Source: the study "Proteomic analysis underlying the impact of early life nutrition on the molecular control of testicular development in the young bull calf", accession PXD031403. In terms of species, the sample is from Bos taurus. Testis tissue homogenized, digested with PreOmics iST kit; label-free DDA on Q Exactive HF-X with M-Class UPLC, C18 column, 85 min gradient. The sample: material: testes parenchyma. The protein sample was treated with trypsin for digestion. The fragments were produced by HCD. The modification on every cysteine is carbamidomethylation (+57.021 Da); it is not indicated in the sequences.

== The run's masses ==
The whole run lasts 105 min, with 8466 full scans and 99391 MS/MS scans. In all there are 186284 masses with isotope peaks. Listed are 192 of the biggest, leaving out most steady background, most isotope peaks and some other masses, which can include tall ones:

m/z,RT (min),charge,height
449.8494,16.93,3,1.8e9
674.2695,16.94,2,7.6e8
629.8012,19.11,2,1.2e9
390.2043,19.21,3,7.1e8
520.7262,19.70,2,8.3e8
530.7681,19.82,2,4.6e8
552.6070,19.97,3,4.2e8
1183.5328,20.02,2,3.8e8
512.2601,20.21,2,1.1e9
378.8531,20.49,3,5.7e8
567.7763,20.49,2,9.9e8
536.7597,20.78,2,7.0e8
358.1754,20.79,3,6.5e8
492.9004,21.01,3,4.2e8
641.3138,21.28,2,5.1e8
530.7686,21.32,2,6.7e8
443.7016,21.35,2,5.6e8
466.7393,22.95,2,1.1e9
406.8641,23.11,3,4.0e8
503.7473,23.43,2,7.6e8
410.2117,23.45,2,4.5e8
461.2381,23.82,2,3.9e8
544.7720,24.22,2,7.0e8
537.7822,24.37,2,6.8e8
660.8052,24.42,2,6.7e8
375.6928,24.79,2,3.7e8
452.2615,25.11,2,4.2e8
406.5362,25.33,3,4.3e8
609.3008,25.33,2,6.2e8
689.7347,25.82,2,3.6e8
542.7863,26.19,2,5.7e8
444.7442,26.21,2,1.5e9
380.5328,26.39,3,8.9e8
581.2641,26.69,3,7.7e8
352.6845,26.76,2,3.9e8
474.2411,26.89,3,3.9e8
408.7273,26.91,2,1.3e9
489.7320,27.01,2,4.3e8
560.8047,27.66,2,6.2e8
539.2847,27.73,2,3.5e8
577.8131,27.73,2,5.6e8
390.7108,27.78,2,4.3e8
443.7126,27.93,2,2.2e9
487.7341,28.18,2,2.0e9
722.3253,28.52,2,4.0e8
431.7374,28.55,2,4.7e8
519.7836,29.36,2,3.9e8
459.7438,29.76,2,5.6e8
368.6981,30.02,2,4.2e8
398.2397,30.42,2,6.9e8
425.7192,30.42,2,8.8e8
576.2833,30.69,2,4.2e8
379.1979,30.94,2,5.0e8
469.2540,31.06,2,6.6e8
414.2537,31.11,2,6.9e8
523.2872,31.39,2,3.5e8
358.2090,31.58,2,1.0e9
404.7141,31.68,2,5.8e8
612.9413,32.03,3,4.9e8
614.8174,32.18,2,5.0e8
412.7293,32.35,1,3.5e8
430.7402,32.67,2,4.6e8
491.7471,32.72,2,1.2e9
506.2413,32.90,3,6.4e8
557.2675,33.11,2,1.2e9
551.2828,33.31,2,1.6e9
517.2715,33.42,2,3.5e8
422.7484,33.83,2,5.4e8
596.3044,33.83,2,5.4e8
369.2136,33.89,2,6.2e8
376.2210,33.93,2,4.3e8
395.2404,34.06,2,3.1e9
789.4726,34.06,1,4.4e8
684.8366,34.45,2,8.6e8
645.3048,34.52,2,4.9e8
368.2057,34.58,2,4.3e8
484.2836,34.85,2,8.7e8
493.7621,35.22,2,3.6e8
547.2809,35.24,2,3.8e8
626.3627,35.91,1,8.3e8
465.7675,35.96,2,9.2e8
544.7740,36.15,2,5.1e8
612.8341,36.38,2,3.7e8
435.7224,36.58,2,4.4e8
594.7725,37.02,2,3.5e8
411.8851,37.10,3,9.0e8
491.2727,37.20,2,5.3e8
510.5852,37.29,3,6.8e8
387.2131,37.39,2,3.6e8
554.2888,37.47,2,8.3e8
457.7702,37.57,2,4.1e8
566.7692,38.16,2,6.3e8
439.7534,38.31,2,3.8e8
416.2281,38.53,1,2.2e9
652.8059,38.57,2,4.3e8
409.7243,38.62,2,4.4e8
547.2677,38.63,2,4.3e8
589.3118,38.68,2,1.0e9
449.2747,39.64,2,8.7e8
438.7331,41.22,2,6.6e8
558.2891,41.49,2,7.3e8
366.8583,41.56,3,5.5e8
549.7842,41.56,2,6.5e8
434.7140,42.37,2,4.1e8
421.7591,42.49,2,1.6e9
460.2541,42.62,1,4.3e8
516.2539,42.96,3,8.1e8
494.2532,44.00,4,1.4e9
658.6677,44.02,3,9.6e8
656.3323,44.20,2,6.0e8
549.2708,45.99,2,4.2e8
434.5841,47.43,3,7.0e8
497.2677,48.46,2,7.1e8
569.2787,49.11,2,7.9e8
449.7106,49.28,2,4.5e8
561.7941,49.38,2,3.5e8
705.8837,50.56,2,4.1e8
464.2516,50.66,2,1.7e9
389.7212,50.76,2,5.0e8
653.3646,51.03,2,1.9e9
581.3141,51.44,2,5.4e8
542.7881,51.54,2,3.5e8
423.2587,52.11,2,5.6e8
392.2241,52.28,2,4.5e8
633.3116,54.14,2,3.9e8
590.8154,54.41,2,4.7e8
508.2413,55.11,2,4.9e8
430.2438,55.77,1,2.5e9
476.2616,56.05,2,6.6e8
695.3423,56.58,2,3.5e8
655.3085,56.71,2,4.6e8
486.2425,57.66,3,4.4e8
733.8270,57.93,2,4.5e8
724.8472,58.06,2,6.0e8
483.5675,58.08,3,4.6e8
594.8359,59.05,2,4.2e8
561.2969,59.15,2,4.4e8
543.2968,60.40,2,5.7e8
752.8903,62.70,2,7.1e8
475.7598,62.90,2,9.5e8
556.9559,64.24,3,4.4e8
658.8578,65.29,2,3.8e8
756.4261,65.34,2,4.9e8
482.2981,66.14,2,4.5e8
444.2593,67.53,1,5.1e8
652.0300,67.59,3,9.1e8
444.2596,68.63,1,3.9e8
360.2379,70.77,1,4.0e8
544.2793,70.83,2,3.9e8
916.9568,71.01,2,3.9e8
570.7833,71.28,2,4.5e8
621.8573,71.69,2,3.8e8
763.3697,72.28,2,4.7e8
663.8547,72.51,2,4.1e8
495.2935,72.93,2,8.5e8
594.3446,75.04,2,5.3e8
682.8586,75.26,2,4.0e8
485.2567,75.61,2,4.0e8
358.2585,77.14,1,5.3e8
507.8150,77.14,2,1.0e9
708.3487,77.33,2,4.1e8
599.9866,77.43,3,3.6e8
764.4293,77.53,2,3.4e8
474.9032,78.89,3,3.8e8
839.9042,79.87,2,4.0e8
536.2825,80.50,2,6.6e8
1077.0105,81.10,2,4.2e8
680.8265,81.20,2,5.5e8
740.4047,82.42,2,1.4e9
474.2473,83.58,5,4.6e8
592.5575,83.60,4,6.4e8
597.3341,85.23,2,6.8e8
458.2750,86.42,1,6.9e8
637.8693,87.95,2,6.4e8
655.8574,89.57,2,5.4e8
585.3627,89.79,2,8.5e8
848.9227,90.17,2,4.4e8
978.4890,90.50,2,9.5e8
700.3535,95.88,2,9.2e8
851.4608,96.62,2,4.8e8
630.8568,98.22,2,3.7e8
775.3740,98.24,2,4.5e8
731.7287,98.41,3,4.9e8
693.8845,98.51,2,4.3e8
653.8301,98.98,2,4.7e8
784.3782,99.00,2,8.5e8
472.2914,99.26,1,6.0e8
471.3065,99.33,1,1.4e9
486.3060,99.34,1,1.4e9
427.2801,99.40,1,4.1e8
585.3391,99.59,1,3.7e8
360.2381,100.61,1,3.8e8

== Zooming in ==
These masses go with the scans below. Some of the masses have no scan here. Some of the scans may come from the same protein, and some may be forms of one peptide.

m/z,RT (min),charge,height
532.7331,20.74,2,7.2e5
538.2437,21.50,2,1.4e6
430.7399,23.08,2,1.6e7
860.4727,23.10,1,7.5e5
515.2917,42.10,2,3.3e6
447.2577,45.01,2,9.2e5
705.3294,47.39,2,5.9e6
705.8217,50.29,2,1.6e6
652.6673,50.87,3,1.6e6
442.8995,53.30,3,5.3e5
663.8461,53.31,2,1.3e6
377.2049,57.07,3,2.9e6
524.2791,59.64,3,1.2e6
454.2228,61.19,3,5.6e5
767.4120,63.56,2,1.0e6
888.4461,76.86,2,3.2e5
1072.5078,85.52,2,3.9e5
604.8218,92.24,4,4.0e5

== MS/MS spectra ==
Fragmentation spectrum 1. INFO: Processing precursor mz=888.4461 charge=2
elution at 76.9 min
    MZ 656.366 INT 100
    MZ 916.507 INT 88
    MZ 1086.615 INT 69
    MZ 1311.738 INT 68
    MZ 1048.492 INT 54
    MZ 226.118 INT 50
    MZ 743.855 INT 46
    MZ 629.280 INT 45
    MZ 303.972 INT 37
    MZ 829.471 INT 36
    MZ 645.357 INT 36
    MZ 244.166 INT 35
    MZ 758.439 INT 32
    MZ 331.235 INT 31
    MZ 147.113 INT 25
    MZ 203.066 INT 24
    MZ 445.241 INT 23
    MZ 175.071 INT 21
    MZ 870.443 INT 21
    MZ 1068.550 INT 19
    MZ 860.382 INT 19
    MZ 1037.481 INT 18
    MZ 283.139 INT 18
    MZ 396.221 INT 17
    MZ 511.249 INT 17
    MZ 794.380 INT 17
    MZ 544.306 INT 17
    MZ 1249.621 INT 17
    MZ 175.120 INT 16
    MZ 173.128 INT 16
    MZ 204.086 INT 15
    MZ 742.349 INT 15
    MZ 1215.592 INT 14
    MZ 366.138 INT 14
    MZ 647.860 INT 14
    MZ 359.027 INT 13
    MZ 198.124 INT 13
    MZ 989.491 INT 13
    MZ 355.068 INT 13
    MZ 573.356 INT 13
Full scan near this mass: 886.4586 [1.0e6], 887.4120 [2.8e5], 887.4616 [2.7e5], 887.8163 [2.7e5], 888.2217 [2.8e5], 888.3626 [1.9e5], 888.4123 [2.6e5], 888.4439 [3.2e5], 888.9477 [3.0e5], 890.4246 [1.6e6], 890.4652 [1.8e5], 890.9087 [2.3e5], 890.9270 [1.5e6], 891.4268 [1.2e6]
Peak annotations: y1 at 147.11, y2 at 244.17, y4 at 445.24, y5 at 544.31, y6 at 645.36, y7 at 758.44, y8 at 829.47, y9 at 916.51, y11 at 1086.62, y13 at 1311.74, y13(2+) at 656.37, b2 at 203.07, b8 at 860.38, y13-17(2+) at 647.86, a2 at 175.07, PQ-28 internal at 198.12, PQ internal at 226.12, PQG internal at 283.14
Candidate sequences:
1. DSFDPQGLSALTVSNPK (secure, 99%)
Protein: Synaptojanin-1 (SYNJ1, A0A3Q1MIH5)

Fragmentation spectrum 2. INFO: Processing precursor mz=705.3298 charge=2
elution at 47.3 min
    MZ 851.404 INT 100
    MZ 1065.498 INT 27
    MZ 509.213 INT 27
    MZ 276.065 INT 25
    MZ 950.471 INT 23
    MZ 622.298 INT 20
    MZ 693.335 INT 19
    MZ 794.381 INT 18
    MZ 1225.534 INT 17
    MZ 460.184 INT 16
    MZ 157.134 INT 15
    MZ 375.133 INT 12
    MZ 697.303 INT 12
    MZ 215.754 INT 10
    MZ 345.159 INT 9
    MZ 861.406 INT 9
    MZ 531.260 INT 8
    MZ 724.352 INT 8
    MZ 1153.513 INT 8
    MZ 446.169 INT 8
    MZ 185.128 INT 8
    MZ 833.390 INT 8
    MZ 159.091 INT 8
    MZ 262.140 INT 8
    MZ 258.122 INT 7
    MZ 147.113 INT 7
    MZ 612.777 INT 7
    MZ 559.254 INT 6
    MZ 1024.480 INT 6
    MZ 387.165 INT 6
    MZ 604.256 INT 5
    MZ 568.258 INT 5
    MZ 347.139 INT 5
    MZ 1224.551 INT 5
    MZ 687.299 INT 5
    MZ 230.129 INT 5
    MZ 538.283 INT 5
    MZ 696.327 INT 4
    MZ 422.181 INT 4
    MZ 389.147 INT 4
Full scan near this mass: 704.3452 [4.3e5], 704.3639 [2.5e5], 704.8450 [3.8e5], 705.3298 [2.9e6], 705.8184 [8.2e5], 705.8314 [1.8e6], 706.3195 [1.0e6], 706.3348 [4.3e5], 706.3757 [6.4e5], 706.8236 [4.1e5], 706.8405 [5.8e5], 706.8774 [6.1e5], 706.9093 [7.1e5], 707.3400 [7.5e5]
Peak annotations: y3 at 422.18, y4 at 509.21, y5 at 622.30, y6 at 693.34, y7 at 794.38, y8 at 851.40, y9 at 950.47, y10 at 1065.50, y11 at 1225.53, b2 at 185.13, b3 at 345.16, b4 at 460.18, b5 at 559.25, y8-18 at 833.39, a2 at 157.13, a5 at 531.26, parent-18(2+) at 696.33, CD internal at 276.07, CDV internal at 375.13, LCD internal at 389.15
Candidate sequences:
1. ALCDVGTAISCSR (secure, 99%)
Protein: Vitamin K epoxide reductase complex subunit 1 (VKORC1, Q6B4J2)
Likely interfering peptide: WAEYHADIYDK, charge 2, m/z 705.82; its peaks: y1 at 147.11, b2 at 258.12, y2 at 262.14, b3 at 387.17, y4 at 538.28, y6 at 724.35, y7 at 861.41, y9 at 1153.51, y10 at 1224.55

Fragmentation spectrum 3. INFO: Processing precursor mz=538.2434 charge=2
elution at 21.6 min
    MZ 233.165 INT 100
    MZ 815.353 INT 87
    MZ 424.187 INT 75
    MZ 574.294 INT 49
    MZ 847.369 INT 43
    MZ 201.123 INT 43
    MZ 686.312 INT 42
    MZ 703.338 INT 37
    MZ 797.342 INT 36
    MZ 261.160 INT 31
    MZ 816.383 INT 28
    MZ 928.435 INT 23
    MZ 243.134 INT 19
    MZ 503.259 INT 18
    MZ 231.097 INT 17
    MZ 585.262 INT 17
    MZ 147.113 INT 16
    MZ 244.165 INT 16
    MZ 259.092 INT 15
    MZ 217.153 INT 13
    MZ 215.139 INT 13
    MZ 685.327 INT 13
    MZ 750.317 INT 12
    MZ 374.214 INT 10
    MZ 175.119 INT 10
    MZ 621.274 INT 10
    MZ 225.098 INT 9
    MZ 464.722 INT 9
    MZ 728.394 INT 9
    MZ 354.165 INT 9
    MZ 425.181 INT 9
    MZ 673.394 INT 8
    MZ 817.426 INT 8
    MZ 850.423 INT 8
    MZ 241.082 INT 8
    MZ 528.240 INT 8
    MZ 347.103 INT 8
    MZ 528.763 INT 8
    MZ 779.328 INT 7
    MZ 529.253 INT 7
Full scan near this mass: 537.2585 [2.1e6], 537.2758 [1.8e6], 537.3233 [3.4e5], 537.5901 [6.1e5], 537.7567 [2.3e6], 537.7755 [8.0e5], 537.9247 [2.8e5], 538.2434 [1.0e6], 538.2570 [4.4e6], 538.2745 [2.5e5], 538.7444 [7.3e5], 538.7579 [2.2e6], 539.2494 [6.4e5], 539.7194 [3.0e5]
Peak annotations: y1 at 147.11, y5 at 621.27, y6 at 750.32, y7 at 847.37, y7(2+) at 424.19, a2 at 201.12
Candidate sequences:
1. DIPEEESEK (secure, 99%)
Protein: Interferon-induced GTP-binding protein Mx1 (MX1, P79135)

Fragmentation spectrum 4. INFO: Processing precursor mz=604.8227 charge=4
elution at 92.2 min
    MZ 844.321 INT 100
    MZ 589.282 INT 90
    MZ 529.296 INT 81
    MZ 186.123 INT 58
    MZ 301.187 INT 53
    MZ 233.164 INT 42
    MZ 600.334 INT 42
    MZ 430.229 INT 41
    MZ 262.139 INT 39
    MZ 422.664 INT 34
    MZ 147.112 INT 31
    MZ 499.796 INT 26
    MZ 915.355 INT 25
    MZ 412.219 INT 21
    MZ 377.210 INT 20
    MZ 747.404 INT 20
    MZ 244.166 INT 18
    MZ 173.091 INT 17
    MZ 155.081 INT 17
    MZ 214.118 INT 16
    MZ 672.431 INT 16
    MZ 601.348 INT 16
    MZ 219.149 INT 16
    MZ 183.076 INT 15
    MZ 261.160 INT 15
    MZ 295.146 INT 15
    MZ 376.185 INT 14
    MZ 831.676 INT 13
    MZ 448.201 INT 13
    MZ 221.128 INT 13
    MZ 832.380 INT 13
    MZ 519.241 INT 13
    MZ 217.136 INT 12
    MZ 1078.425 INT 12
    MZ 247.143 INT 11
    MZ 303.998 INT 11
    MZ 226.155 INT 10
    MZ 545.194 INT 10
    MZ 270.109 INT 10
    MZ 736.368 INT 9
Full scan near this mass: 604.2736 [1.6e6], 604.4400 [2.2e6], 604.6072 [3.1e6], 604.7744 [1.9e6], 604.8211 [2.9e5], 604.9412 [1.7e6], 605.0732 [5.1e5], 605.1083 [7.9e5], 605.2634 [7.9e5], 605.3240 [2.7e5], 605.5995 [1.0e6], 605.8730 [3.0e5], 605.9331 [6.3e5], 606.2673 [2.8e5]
Peak annotations: y1 at 147.11, y6 at 672.43
Candidate sequences:
1. CIHLHPEPFSIENGLLTPTLK (uncertain, 60%)
Protein: Long-chain-fatty-acid--CoA ligase (ACSL5, A0AAA9U1A1), if the peptide is right

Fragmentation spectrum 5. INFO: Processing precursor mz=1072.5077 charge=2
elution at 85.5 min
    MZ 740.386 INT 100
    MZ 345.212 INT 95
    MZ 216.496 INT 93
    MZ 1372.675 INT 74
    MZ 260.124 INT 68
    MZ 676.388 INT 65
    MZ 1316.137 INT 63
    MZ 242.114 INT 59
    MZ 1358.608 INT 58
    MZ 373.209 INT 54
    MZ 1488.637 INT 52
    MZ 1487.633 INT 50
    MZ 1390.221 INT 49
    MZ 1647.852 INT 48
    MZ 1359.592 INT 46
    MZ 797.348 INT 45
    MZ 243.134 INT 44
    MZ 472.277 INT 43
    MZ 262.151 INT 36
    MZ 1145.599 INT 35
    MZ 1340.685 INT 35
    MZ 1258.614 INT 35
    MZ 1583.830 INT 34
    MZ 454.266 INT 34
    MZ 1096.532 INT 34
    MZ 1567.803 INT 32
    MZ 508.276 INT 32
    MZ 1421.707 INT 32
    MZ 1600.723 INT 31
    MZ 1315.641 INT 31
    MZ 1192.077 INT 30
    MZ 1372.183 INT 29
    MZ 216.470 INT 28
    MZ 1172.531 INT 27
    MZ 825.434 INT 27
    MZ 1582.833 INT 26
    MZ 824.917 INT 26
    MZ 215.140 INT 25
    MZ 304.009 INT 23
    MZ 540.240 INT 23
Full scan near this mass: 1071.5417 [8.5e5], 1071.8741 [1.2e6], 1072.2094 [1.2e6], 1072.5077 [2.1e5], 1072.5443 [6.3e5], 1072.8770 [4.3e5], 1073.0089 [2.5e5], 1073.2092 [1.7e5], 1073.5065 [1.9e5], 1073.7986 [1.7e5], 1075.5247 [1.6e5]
Peak annotations: y2 at 262.15, y4 at 540.24, y6 at 797.35, y9 at 1172.53, y11 at 1358.61, y12 at 1487.63, y13 at 1600.72, b2 at 243.13, b8-18 at 825.43, a2 at 215.14, y12 13C at 1488.64
Candidate sequences:
1. EIISTIEGEEFVEQYDSR (probable, 90%)
Protein: Interferon-induced GTP-binding protein Mx1 (MX1, P79135)
Likely interfering peptide: TTGIVLDSGDGVTHNVPIYEGYALPHAIM[+15.9949]R, charge 3, m/z 1071.54; its peaks: b3 at 260.12, b4 at 373.21, b5 at 472.28, y6 at 740.39

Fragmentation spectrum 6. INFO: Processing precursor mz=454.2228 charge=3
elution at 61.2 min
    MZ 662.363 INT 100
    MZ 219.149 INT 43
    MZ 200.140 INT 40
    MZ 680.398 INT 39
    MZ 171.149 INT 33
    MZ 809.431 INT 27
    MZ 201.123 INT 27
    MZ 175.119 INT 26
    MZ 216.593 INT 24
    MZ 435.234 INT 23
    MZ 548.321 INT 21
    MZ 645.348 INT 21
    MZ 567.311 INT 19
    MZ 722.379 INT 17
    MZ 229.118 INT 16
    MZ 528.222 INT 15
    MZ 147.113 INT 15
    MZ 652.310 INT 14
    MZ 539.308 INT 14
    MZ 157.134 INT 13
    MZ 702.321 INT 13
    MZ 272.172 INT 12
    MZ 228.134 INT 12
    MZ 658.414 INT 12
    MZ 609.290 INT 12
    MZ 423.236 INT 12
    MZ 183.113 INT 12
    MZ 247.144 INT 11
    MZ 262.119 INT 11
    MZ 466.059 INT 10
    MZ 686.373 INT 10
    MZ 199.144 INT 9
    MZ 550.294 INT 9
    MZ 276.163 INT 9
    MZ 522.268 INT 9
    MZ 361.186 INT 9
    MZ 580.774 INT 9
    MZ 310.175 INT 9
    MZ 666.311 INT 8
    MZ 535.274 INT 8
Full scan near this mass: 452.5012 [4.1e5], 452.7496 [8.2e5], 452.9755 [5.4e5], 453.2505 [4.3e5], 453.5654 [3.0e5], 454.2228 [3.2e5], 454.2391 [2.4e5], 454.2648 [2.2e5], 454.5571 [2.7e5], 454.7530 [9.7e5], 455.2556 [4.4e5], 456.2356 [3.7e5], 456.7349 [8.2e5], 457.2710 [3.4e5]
Peak annotations: y1 at 175.12, y4 at 539.31, y5 at 686.37, b4 at 528.22, y4-17 at 522.27
Candidate sequences:
1. HFNEFFNLHR (probable, 90%)
Protein: Interferon-induced GTP-binding protein Mx1 (MX1, P79135)
Likely interfering peptide: VFNLYPR, charge 2, m/z 454.75; its peaks: b2 at 247.14, y2 at 272.17, b3 at 361.19, y3 at 435.23, y4 at 548.32, y5 at 662.36, y6 at 809.43

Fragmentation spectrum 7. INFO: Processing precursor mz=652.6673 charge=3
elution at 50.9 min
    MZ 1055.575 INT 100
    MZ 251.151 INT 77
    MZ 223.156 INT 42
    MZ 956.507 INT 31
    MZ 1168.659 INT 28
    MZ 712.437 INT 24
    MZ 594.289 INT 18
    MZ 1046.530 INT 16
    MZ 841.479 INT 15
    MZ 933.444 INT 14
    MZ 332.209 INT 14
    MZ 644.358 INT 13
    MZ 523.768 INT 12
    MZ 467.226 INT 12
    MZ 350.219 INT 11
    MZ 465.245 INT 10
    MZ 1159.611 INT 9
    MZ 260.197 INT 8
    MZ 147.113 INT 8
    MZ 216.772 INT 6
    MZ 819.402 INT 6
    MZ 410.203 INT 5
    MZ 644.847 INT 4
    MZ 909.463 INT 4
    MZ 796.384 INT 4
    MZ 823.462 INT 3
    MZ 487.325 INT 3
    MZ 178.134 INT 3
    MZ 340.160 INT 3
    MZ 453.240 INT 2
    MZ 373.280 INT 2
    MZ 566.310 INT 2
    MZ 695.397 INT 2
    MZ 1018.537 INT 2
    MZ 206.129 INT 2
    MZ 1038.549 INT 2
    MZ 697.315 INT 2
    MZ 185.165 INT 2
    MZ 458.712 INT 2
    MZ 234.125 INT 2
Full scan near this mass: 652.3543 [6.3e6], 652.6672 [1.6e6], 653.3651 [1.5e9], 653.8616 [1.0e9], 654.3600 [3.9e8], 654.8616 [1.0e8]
Peak annotations: y1 at 147.11, b7 at 796.38, b8 at 933.44, b8(2+) at 467.23, b9 at 1046.53, b9(2+) at 523.77, b10 at 1159.61, b8-17(2+) at 458.71, a9 at 1018.54
Candidate sequences:
1. [-17.0265]-QDTQRALHLLEDYRSK (probable, 90%)
Protein: Disks large homolog 1 (DLG1, A0A3Q1MWN1)

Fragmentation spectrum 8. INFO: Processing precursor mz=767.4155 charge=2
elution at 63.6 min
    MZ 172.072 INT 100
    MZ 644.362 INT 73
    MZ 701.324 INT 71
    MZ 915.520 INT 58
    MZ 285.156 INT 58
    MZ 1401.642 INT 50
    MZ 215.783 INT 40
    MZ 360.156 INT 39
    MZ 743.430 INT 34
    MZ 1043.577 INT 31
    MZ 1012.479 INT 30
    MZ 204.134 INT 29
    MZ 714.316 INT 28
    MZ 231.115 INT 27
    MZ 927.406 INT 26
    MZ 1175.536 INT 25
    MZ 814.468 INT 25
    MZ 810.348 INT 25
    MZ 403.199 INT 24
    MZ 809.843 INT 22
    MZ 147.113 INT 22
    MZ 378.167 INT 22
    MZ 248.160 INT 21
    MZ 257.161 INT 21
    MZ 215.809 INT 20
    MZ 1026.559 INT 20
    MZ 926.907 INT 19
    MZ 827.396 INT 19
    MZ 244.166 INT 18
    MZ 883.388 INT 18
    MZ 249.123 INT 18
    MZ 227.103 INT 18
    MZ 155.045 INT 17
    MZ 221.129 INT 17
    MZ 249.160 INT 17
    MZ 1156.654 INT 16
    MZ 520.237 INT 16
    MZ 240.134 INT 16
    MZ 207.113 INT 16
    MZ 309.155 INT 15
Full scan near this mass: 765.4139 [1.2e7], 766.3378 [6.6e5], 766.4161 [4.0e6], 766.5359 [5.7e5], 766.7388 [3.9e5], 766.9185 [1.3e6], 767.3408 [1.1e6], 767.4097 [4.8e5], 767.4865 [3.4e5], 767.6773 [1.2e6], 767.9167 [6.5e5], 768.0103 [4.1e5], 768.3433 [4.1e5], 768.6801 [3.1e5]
Peak annotations: y1 at 147.11, y2 at 248.16, y6 at 644.36, y7 at 743.43, y8 at 814.47, y9 at 915.52, y10 at 1043.58, y11 at 1156.65, b2 at 249.12, b3 at 378.17, b2-18 at 231.12, b3-18 at 360.16, a2 at 221.13
Candidate sequences:
1. FTELQTAVGPEITK (secure, 99%)
Protein: Phosphatase PP2A regulatory subunit A/Splicing factor 3B subunit 1-like HEAT repeat domain-containing protein (LOC132344360, A0AAA9T9R0)

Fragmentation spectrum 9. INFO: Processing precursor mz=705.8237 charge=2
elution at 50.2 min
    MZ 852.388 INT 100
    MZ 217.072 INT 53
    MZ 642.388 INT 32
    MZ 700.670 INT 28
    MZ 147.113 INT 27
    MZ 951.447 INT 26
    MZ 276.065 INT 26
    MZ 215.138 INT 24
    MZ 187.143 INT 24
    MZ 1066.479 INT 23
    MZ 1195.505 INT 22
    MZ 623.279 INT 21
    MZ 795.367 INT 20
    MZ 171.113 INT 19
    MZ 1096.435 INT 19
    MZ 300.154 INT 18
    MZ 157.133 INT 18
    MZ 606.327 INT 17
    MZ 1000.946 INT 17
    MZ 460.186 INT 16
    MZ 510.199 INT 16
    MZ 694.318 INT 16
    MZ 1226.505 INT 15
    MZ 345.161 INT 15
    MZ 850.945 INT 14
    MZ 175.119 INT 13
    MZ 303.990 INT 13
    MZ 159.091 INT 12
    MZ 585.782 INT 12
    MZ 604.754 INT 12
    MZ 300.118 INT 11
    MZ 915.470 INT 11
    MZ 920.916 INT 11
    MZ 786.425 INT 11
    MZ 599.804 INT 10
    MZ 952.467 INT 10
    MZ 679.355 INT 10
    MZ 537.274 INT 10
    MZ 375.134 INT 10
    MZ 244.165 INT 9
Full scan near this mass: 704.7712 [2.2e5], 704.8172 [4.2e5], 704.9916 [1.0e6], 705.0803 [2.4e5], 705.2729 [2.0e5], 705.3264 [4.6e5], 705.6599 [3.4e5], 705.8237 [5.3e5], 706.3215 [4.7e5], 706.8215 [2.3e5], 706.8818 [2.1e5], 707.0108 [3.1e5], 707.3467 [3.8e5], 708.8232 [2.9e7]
Peak annotations: nothing assigned
Candidate sequences: unknown

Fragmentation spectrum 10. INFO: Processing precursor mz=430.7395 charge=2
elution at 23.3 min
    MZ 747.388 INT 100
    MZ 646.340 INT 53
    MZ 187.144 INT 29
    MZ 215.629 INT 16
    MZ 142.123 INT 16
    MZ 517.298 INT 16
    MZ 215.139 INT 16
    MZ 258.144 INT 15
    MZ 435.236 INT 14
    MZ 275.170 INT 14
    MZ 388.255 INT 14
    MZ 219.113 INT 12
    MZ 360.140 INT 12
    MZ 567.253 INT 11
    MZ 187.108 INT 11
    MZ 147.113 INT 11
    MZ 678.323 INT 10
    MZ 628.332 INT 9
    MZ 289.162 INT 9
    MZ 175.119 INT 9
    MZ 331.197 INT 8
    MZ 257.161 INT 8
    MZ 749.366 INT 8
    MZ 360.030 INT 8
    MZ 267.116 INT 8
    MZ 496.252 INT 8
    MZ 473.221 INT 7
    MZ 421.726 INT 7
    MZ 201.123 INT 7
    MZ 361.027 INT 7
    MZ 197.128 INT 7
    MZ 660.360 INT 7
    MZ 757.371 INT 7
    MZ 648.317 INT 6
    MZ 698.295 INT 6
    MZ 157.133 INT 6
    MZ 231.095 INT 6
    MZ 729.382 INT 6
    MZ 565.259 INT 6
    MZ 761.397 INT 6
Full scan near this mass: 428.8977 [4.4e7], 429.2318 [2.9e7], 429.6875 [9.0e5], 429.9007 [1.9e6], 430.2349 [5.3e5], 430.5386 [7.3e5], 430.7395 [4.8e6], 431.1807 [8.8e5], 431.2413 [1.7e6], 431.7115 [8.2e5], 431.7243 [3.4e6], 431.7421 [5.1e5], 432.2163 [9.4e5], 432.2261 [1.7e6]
Peak annotations: y1 at 147.11, y2 at 275.17, y3 at 388.26, y4 at 517.30, y5 at 646.34, y6 at 747.39, b2 at 215.14, b4 at 473.22, y2-18 at 257.16, y2-17 at 258.14, y5-18 at 628.33, y6-18 at 729.38, b2-18 at 197.13, a2 at 187.14, TE internal at 231.10, TEE internal at 360.14
Candidate sequences:
1. ITEELQK (secure, 98%)
Protein: Interferon-induced GTP-binding protein Mx1 (MX1, P79135)

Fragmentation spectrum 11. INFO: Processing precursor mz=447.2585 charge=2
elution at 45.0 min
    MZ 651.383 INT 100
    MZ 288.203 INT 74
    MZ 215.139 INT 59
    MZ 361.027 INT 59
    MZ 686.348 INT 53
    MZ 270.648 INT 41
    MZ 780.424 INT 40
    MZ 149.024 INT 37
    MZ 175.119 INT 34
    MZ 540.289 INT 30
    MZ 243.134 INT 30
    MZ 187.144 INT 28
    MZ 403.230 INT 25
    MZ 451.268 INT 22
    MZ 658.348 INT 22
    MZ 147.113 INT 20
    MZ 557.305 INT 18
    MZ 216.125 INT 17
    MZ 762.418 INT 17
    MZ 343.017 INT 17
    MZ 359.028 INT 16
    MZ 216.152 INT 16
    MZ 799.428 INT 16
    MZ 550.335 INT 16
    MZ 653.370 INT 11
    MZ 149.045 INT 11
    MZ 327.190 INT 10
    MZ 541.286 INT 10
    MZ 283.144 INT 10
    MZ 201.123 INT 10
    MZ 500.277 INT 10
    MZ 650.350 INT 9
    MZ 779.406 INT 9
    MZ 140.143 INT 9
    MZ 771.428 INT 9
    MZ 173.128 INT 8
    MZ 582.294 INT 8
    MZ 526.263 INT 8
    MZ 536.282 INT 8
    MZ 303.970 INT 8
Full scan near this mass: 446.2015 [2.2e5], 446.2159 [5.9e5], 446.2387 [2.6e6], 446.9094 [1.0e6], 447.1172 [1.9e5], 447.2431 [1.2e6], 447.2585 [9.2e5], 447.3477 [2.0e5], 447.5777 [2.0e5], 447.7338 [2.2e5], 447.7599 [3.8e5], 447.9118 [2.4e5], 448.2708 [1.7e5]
Peak annotations: y1 at 175.12, y2 at 288.20, y3 at 451.27, y4 at 550.34, y5 at 651.38, y6 at 780.42, b2 at 243.13, y6-18 at 762.42, a2 at 215.14, TV-28 internal at 173.13, TV internal at 201.12
Candidate sequences:
1. IETVYIR (secure, 99%)
Protein: Long-chain-fatty-acid--CoA ligase (ACSL5, A0AAA9U1A1)
Likely interfering peptide: RTLEGELHDLR, charge 3, m/z 446.91; its peaks: y3 at 403.23, y4 at 540.29, b5 at 557.31, y5 at 653.37, b6 at 686.35, b7 at 799.43

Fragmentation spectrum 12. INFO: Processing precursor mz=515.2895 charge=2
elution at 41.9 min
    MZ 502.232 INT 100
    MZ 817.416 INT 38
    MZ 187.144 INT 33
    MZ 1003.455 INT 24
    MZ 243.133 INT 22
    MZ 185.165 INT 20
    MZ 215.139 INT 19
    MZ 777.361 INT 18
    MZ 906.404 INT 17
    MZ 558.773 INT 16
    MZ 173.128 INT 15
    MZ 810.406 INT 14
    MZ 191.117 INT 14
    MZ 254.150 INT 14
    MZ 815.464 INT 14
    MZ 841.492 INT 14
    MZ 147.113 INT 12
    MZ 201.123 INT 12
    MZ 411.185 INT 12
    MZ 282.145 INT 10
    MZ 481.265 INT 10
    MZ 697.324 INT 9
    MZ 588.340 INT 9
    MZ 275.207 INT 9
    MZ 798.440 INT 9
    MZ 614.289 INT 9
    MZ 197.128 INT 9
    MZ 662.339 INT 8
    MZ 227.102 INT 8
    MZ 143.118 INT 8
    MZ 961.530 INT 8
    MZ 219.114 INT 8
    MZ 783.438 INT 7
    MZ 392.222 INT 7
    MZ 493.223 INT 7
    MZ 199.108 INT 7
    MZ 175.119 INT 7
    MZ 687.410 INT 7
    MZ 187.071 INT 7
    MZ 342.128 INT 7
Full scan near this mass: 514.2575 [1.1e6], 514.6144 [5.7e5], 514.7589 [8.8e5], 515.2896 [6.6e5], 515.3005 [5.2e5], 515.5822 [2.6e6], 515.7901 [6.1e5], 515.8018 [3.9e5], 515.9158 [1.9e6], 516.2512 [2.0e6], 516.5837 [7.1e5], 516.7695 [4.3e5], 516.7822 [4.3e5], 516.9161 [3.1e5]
Peak annotations: y1 at 175.12, y5 at 588.34, y8 at 817.42, a2 at 185.17
Candidate sequences:
1. LVGGDLVNSR (probable, 90%)
Protein: Phosphatase PP2A regulatory subunit A/Splicing factor 3B subunit 1-like HEAT repeat domain-containing protein (LOC132344360, A0AAA9T9R0)
Likely interfering peptide: EGLELPEDEEEKK, charge 3, m/z 515.58; its peaks: y1 at 147.11, b2 at 187.07, y2 at 275.21, y5 at 662.34, y6 at 777.36, y7 at 906.40, y8 at 1003.46

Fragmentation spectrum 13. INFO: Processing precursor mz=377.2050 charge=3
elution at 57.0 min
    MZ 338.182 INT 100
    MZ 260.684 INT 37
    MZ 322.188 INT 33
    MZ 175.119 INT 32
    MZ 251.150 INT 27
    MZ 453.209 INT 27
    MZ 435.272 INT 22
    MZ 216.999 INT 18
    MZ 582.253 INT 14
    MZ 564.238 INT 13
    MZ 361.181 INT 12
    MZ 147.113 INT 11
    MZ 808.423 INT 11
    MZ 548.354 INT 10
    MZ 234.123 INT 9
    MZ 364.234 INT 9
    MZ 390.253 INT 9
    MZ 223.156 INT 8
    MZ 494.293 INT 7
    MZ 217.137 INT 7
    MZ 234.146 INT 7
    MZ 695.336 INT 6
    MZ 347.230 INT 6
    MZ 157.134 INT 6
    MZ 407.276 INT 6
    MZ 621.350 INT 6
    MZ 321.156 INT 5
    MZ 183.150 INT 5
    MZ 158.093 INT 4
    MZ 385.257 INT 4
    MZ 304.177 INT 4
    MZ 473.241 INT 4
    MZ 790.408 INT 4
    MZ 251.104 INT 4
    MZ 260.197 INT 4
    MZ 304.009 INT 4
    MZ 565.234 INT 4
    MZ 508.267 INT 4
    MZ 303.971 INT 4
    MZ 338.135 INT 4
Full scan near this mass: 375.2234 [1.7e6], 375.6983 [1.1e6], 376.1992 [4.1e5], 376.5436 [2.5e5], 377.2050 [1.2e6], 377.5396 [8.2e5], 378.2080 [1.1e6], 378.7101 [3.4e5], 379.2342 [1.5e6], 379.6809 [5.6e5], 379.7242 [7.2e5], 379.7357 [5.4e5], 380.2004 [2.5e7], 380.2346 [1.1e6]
Peak annotations: y1 at 175.12, y2 at 338.18, y3 at 453.21, y4 at 582.25, y5 at 695.34, y6 at 808.42, y7(2+) at 473.24, b3 at 322.19, b4 at 435.27, b5 at 548.35, y1-17 at 158.09, y2-17 at 321.16, y4-18 at 564.24, y6-18 at 790.41, b3-18 at 304.18, a2 at 157.13, a4 at 407.28, LH-28 internal at 223.16, LH internal at 251.15, LHL internal at 364.23
Candidate sequences:
1. ALHLLEDYR (secure, 99%)
Protein: Disks large homolog 1 (DLG1, A0A3Q1MWN1)

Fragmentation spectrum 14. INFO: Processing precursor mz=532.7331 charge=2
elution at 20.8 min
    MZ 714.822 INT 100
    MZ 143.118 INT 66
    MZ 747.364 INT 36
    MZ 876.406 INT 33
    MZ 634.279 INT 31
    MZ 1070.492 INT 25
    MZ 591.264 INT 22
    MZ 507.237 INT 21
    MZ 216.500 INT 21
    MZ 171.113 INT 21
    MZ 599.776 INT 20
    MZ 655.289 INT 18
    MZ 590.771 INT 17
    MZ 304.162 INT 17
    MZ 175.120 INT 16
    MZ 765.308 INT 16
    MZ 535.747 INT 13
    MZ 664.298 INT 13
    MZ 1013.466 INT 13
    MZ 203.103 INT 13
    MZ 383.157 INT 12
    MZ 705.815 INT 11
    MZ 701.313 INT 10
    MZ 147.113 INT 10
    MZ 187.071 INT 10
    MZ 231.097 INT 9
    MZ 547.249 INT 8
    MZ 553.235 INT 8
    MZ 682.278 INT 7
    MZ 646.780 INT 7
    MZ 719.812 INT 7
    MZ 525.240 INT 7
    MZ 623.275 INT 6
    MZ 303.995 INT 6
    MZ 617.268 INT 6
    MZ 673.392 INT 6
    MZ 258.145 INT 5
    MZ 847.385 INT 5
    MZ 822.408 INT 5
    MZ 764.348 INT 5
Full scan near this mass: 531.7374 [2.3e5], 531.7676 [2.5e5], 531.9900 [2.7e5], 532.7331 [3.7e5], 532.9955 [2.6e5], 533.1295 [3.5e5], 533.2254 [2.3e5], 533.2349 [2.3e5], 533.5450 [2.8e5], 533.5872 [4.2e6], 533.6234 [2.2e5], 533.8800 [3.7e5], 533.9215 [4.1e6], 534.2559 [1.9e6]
Peak annotations: y1 at 147.11, y5 at 553.24, y7 at 765.31, y7(2+) at 383.16, b2 at 187.07, y7-64 at 701.31
Candidate sequences:
1. GEIPDDM[+15.9949]GSK (uncertain, 60%)
Protein: Disks large homolog 1 (DLG1, A0A3Q1MWN1), if the peptide is right
Likely interfering peptide: AVTEQGHELSNEER, charge 3, m/z 533.58; its peaks: b2 at 171.11, y1 at 175.12, y2 at 304.16, y4 at 547.25, y5 at 634.28, y6 at 747.36, y7 at 876.41, y8 at 1013.47, y9 at 1070.49

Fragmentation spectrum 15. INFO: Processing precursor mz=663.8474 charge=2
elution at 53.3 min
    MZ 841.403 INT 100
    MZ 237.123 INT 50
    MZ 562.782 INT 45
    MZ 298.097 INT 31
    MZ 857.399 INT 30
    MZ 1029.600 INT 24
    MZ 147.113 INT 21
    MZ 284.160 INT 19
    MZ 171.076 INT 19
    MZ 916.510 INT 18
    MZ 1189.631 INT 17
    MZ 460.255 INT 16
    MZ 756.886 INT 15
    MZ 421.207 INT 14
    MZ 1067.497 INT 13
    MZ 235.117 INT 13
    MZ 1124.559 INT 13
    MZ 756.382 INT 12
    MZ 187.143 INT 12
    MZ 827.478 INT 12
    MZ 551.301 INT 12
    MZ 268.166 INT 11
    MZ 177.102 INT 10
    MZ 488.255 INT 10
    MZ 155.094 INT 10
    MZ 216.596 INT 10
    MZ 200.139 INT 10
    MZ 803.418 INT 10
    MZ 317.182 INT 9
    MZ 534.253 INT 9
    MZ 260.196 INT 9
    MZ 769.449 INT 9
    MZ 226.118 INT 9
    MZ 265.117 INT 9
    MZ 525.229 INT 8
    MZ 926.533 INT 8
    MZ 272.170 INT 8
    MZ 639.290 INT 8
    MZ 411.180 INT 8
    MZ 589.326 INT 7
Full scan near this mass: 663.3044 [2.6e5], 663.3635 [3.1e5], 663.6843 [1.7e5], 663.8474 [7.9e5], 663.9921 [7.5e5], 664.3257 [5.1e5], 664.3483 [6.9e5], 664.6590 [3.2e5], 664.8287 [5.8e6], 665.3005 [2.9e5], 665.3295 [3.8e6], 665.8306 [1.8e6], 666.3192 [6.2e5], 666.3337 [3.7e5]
Peak annotations: y1 at 147.11, y2 at 260.20, y6 at 589.33, y8 at 803.42, y9 at 916.51, y10 at 1029.60, y11 at 1189.63, b2 at 298.10, b3 at 411.18, b5 at 639.29, b10 at 1067.50, b10(2+) at 534.25
Candidate sequences:
1. HCILDVSGNAIK (secure, 99%)
Protein: Disks large homolog 1 (DLG1, A0A3Q1MWN1)

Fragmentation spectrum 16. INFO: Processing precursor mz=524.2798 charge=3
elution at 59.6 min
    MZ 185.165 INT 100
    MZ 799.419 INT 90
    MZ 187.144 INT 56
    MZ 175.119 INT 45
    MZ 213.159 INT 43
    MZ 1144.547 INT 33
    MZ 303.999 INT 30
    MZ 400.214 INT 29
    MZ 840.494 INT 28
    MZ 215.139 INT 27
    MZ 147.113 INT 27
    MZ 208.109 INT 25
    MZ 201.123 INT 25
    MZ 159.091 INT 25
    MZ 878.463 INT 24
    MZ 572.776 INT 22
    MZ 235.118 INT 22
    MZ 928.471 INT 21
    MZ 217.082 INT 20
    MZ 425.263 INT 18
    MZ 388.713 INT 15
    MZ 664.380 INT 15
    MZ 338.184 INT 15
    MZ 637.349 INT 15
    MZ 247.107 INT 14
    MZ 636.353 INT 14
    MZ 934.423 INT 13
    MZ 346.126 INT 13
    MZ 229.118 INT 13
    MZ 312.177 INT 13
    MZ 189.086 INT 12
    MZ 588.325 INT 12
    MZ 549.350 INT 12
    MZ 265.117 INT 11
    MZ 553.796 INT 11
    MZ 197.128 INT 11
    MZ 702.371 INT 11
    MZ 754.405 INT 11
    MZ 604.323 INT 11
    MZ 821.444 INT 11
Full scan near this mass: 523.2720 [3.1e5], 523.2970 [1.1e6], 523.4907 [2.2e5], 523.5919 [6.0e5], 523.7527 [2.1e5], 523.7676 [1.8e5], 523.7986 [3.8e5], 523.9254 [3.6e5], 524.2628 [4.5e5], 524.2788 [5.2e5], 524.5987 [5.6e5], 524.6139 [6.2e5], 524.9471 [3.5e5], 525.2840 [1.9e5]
Peak annotations: y1 at 175.12, y2 at 312.18, y3 at 425.26, y4 at 588.33, y5 at 702.37, y6 at 799.42, y6(2+) at 400.21, y7 at 928.47, y9 at 1144.55, y9(2+) at 572.78, b2 at 213.16, b7-18 at 754.41, a2 at 185.17, LT-28 internal at 187.14, SE-28 internal at 189.09, LT-18 internal at 197.13, LS internal at 201.12, LT internal at 215.14, SE internal at 217.08, SEE internal at 346.13
Candidate sequences:
1. VLTLSEEPNYLHR (secure, 99%)
Protein: Phosphatase PP2A regulatory subunit A/Splicing factor 3B subunit 1-like HEAT repeat domain-containing protein (LOC132344360, A0AAA9T9R0)

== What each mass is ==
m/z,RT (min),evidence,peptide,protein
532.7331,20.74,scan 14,GEIPDDM[+15.9949]GSK (uncertain),"DLG1, if the peptide is right"
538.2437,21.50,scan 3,DIPEEESEK,MX1
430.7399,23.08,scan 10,ITEELQK,MX1
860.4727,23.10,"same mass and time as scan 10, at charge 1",ITEELQK,MX1
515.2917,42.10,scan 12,LVGGDLVNSR,Phosphatase PP2A regulatory subunit A/Splicing factor 3B subunit 1-like HEAT repeat domain-containing protein (A0AAA9T9R0)
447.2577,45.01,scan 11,IETVYIR,ACSL5
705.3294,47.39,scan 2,ALCDVGTAISCSR,VKORC1
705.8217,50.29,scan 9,no label,-
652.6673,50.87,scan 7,[-17.0265]-QDTQRALHLLEDYRSK,DLG1
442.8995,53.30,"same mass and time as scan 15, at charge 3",HCILDVSGNAIK,DLG1
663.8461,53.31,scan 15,HCILDVSGNAIK,DLG1
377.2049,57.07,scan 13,ALHLLEDYR,DLG1
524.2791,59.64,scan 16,VLTLSEEPNYLHR,Phosphatase PP2A regulatory subunit A/Splicing factor 3B subunit 1-like HEAT repeat domain-containing protein (A0AAA9T9R0)
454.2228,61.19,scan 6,HFNEFFNLHR,MX1
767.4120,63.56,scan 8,FTELQTAVGPEITK,Phosphatase PP2A regulatory subunit A/Splicing factor 3B subunit 1-like HEAT repeat domain-containing protein (A0AAA9T9R0)
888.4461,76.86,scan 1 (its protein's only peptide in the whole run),DSFDPQGLSALTVSNPK,SYNJ1 (rests on one peptide)
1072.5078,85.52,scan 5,EIISTIEGEEFVEQYDSR,MX1
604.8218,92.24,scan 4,CIHLHPEPFSIENGLLTPTLK (uncertain),"ACSL5, if the peptide is right"

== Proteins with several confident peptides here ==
- Scans 3, 5, 6 and 10: 4 peptides of Interferon-induced GTP-binding protein Mx1 (MX1, P79135). These scans cover residues 342-348, 352-360, 374-391 and 480-489 of its 648 residues.
- Scans 7, 13 and 15: 3 peptides of Disks large homolog 1 (DLG1, A0A3Q1MWN1). These scans cover residues 6-21 and 806-817 of its 905 residues. Scan 14 may belong here too.
- Scans 8, 12 and 16: 3 peptides of Phosphatase PP2A regulatory subunit A/Splicing factor 3B subunit 1-like HEAT repeat domain-containing protein (LOC132344360, A0AAA9T9R0). These scans cover residues 135-144, 267-280 and 486-498 of its 614 residues.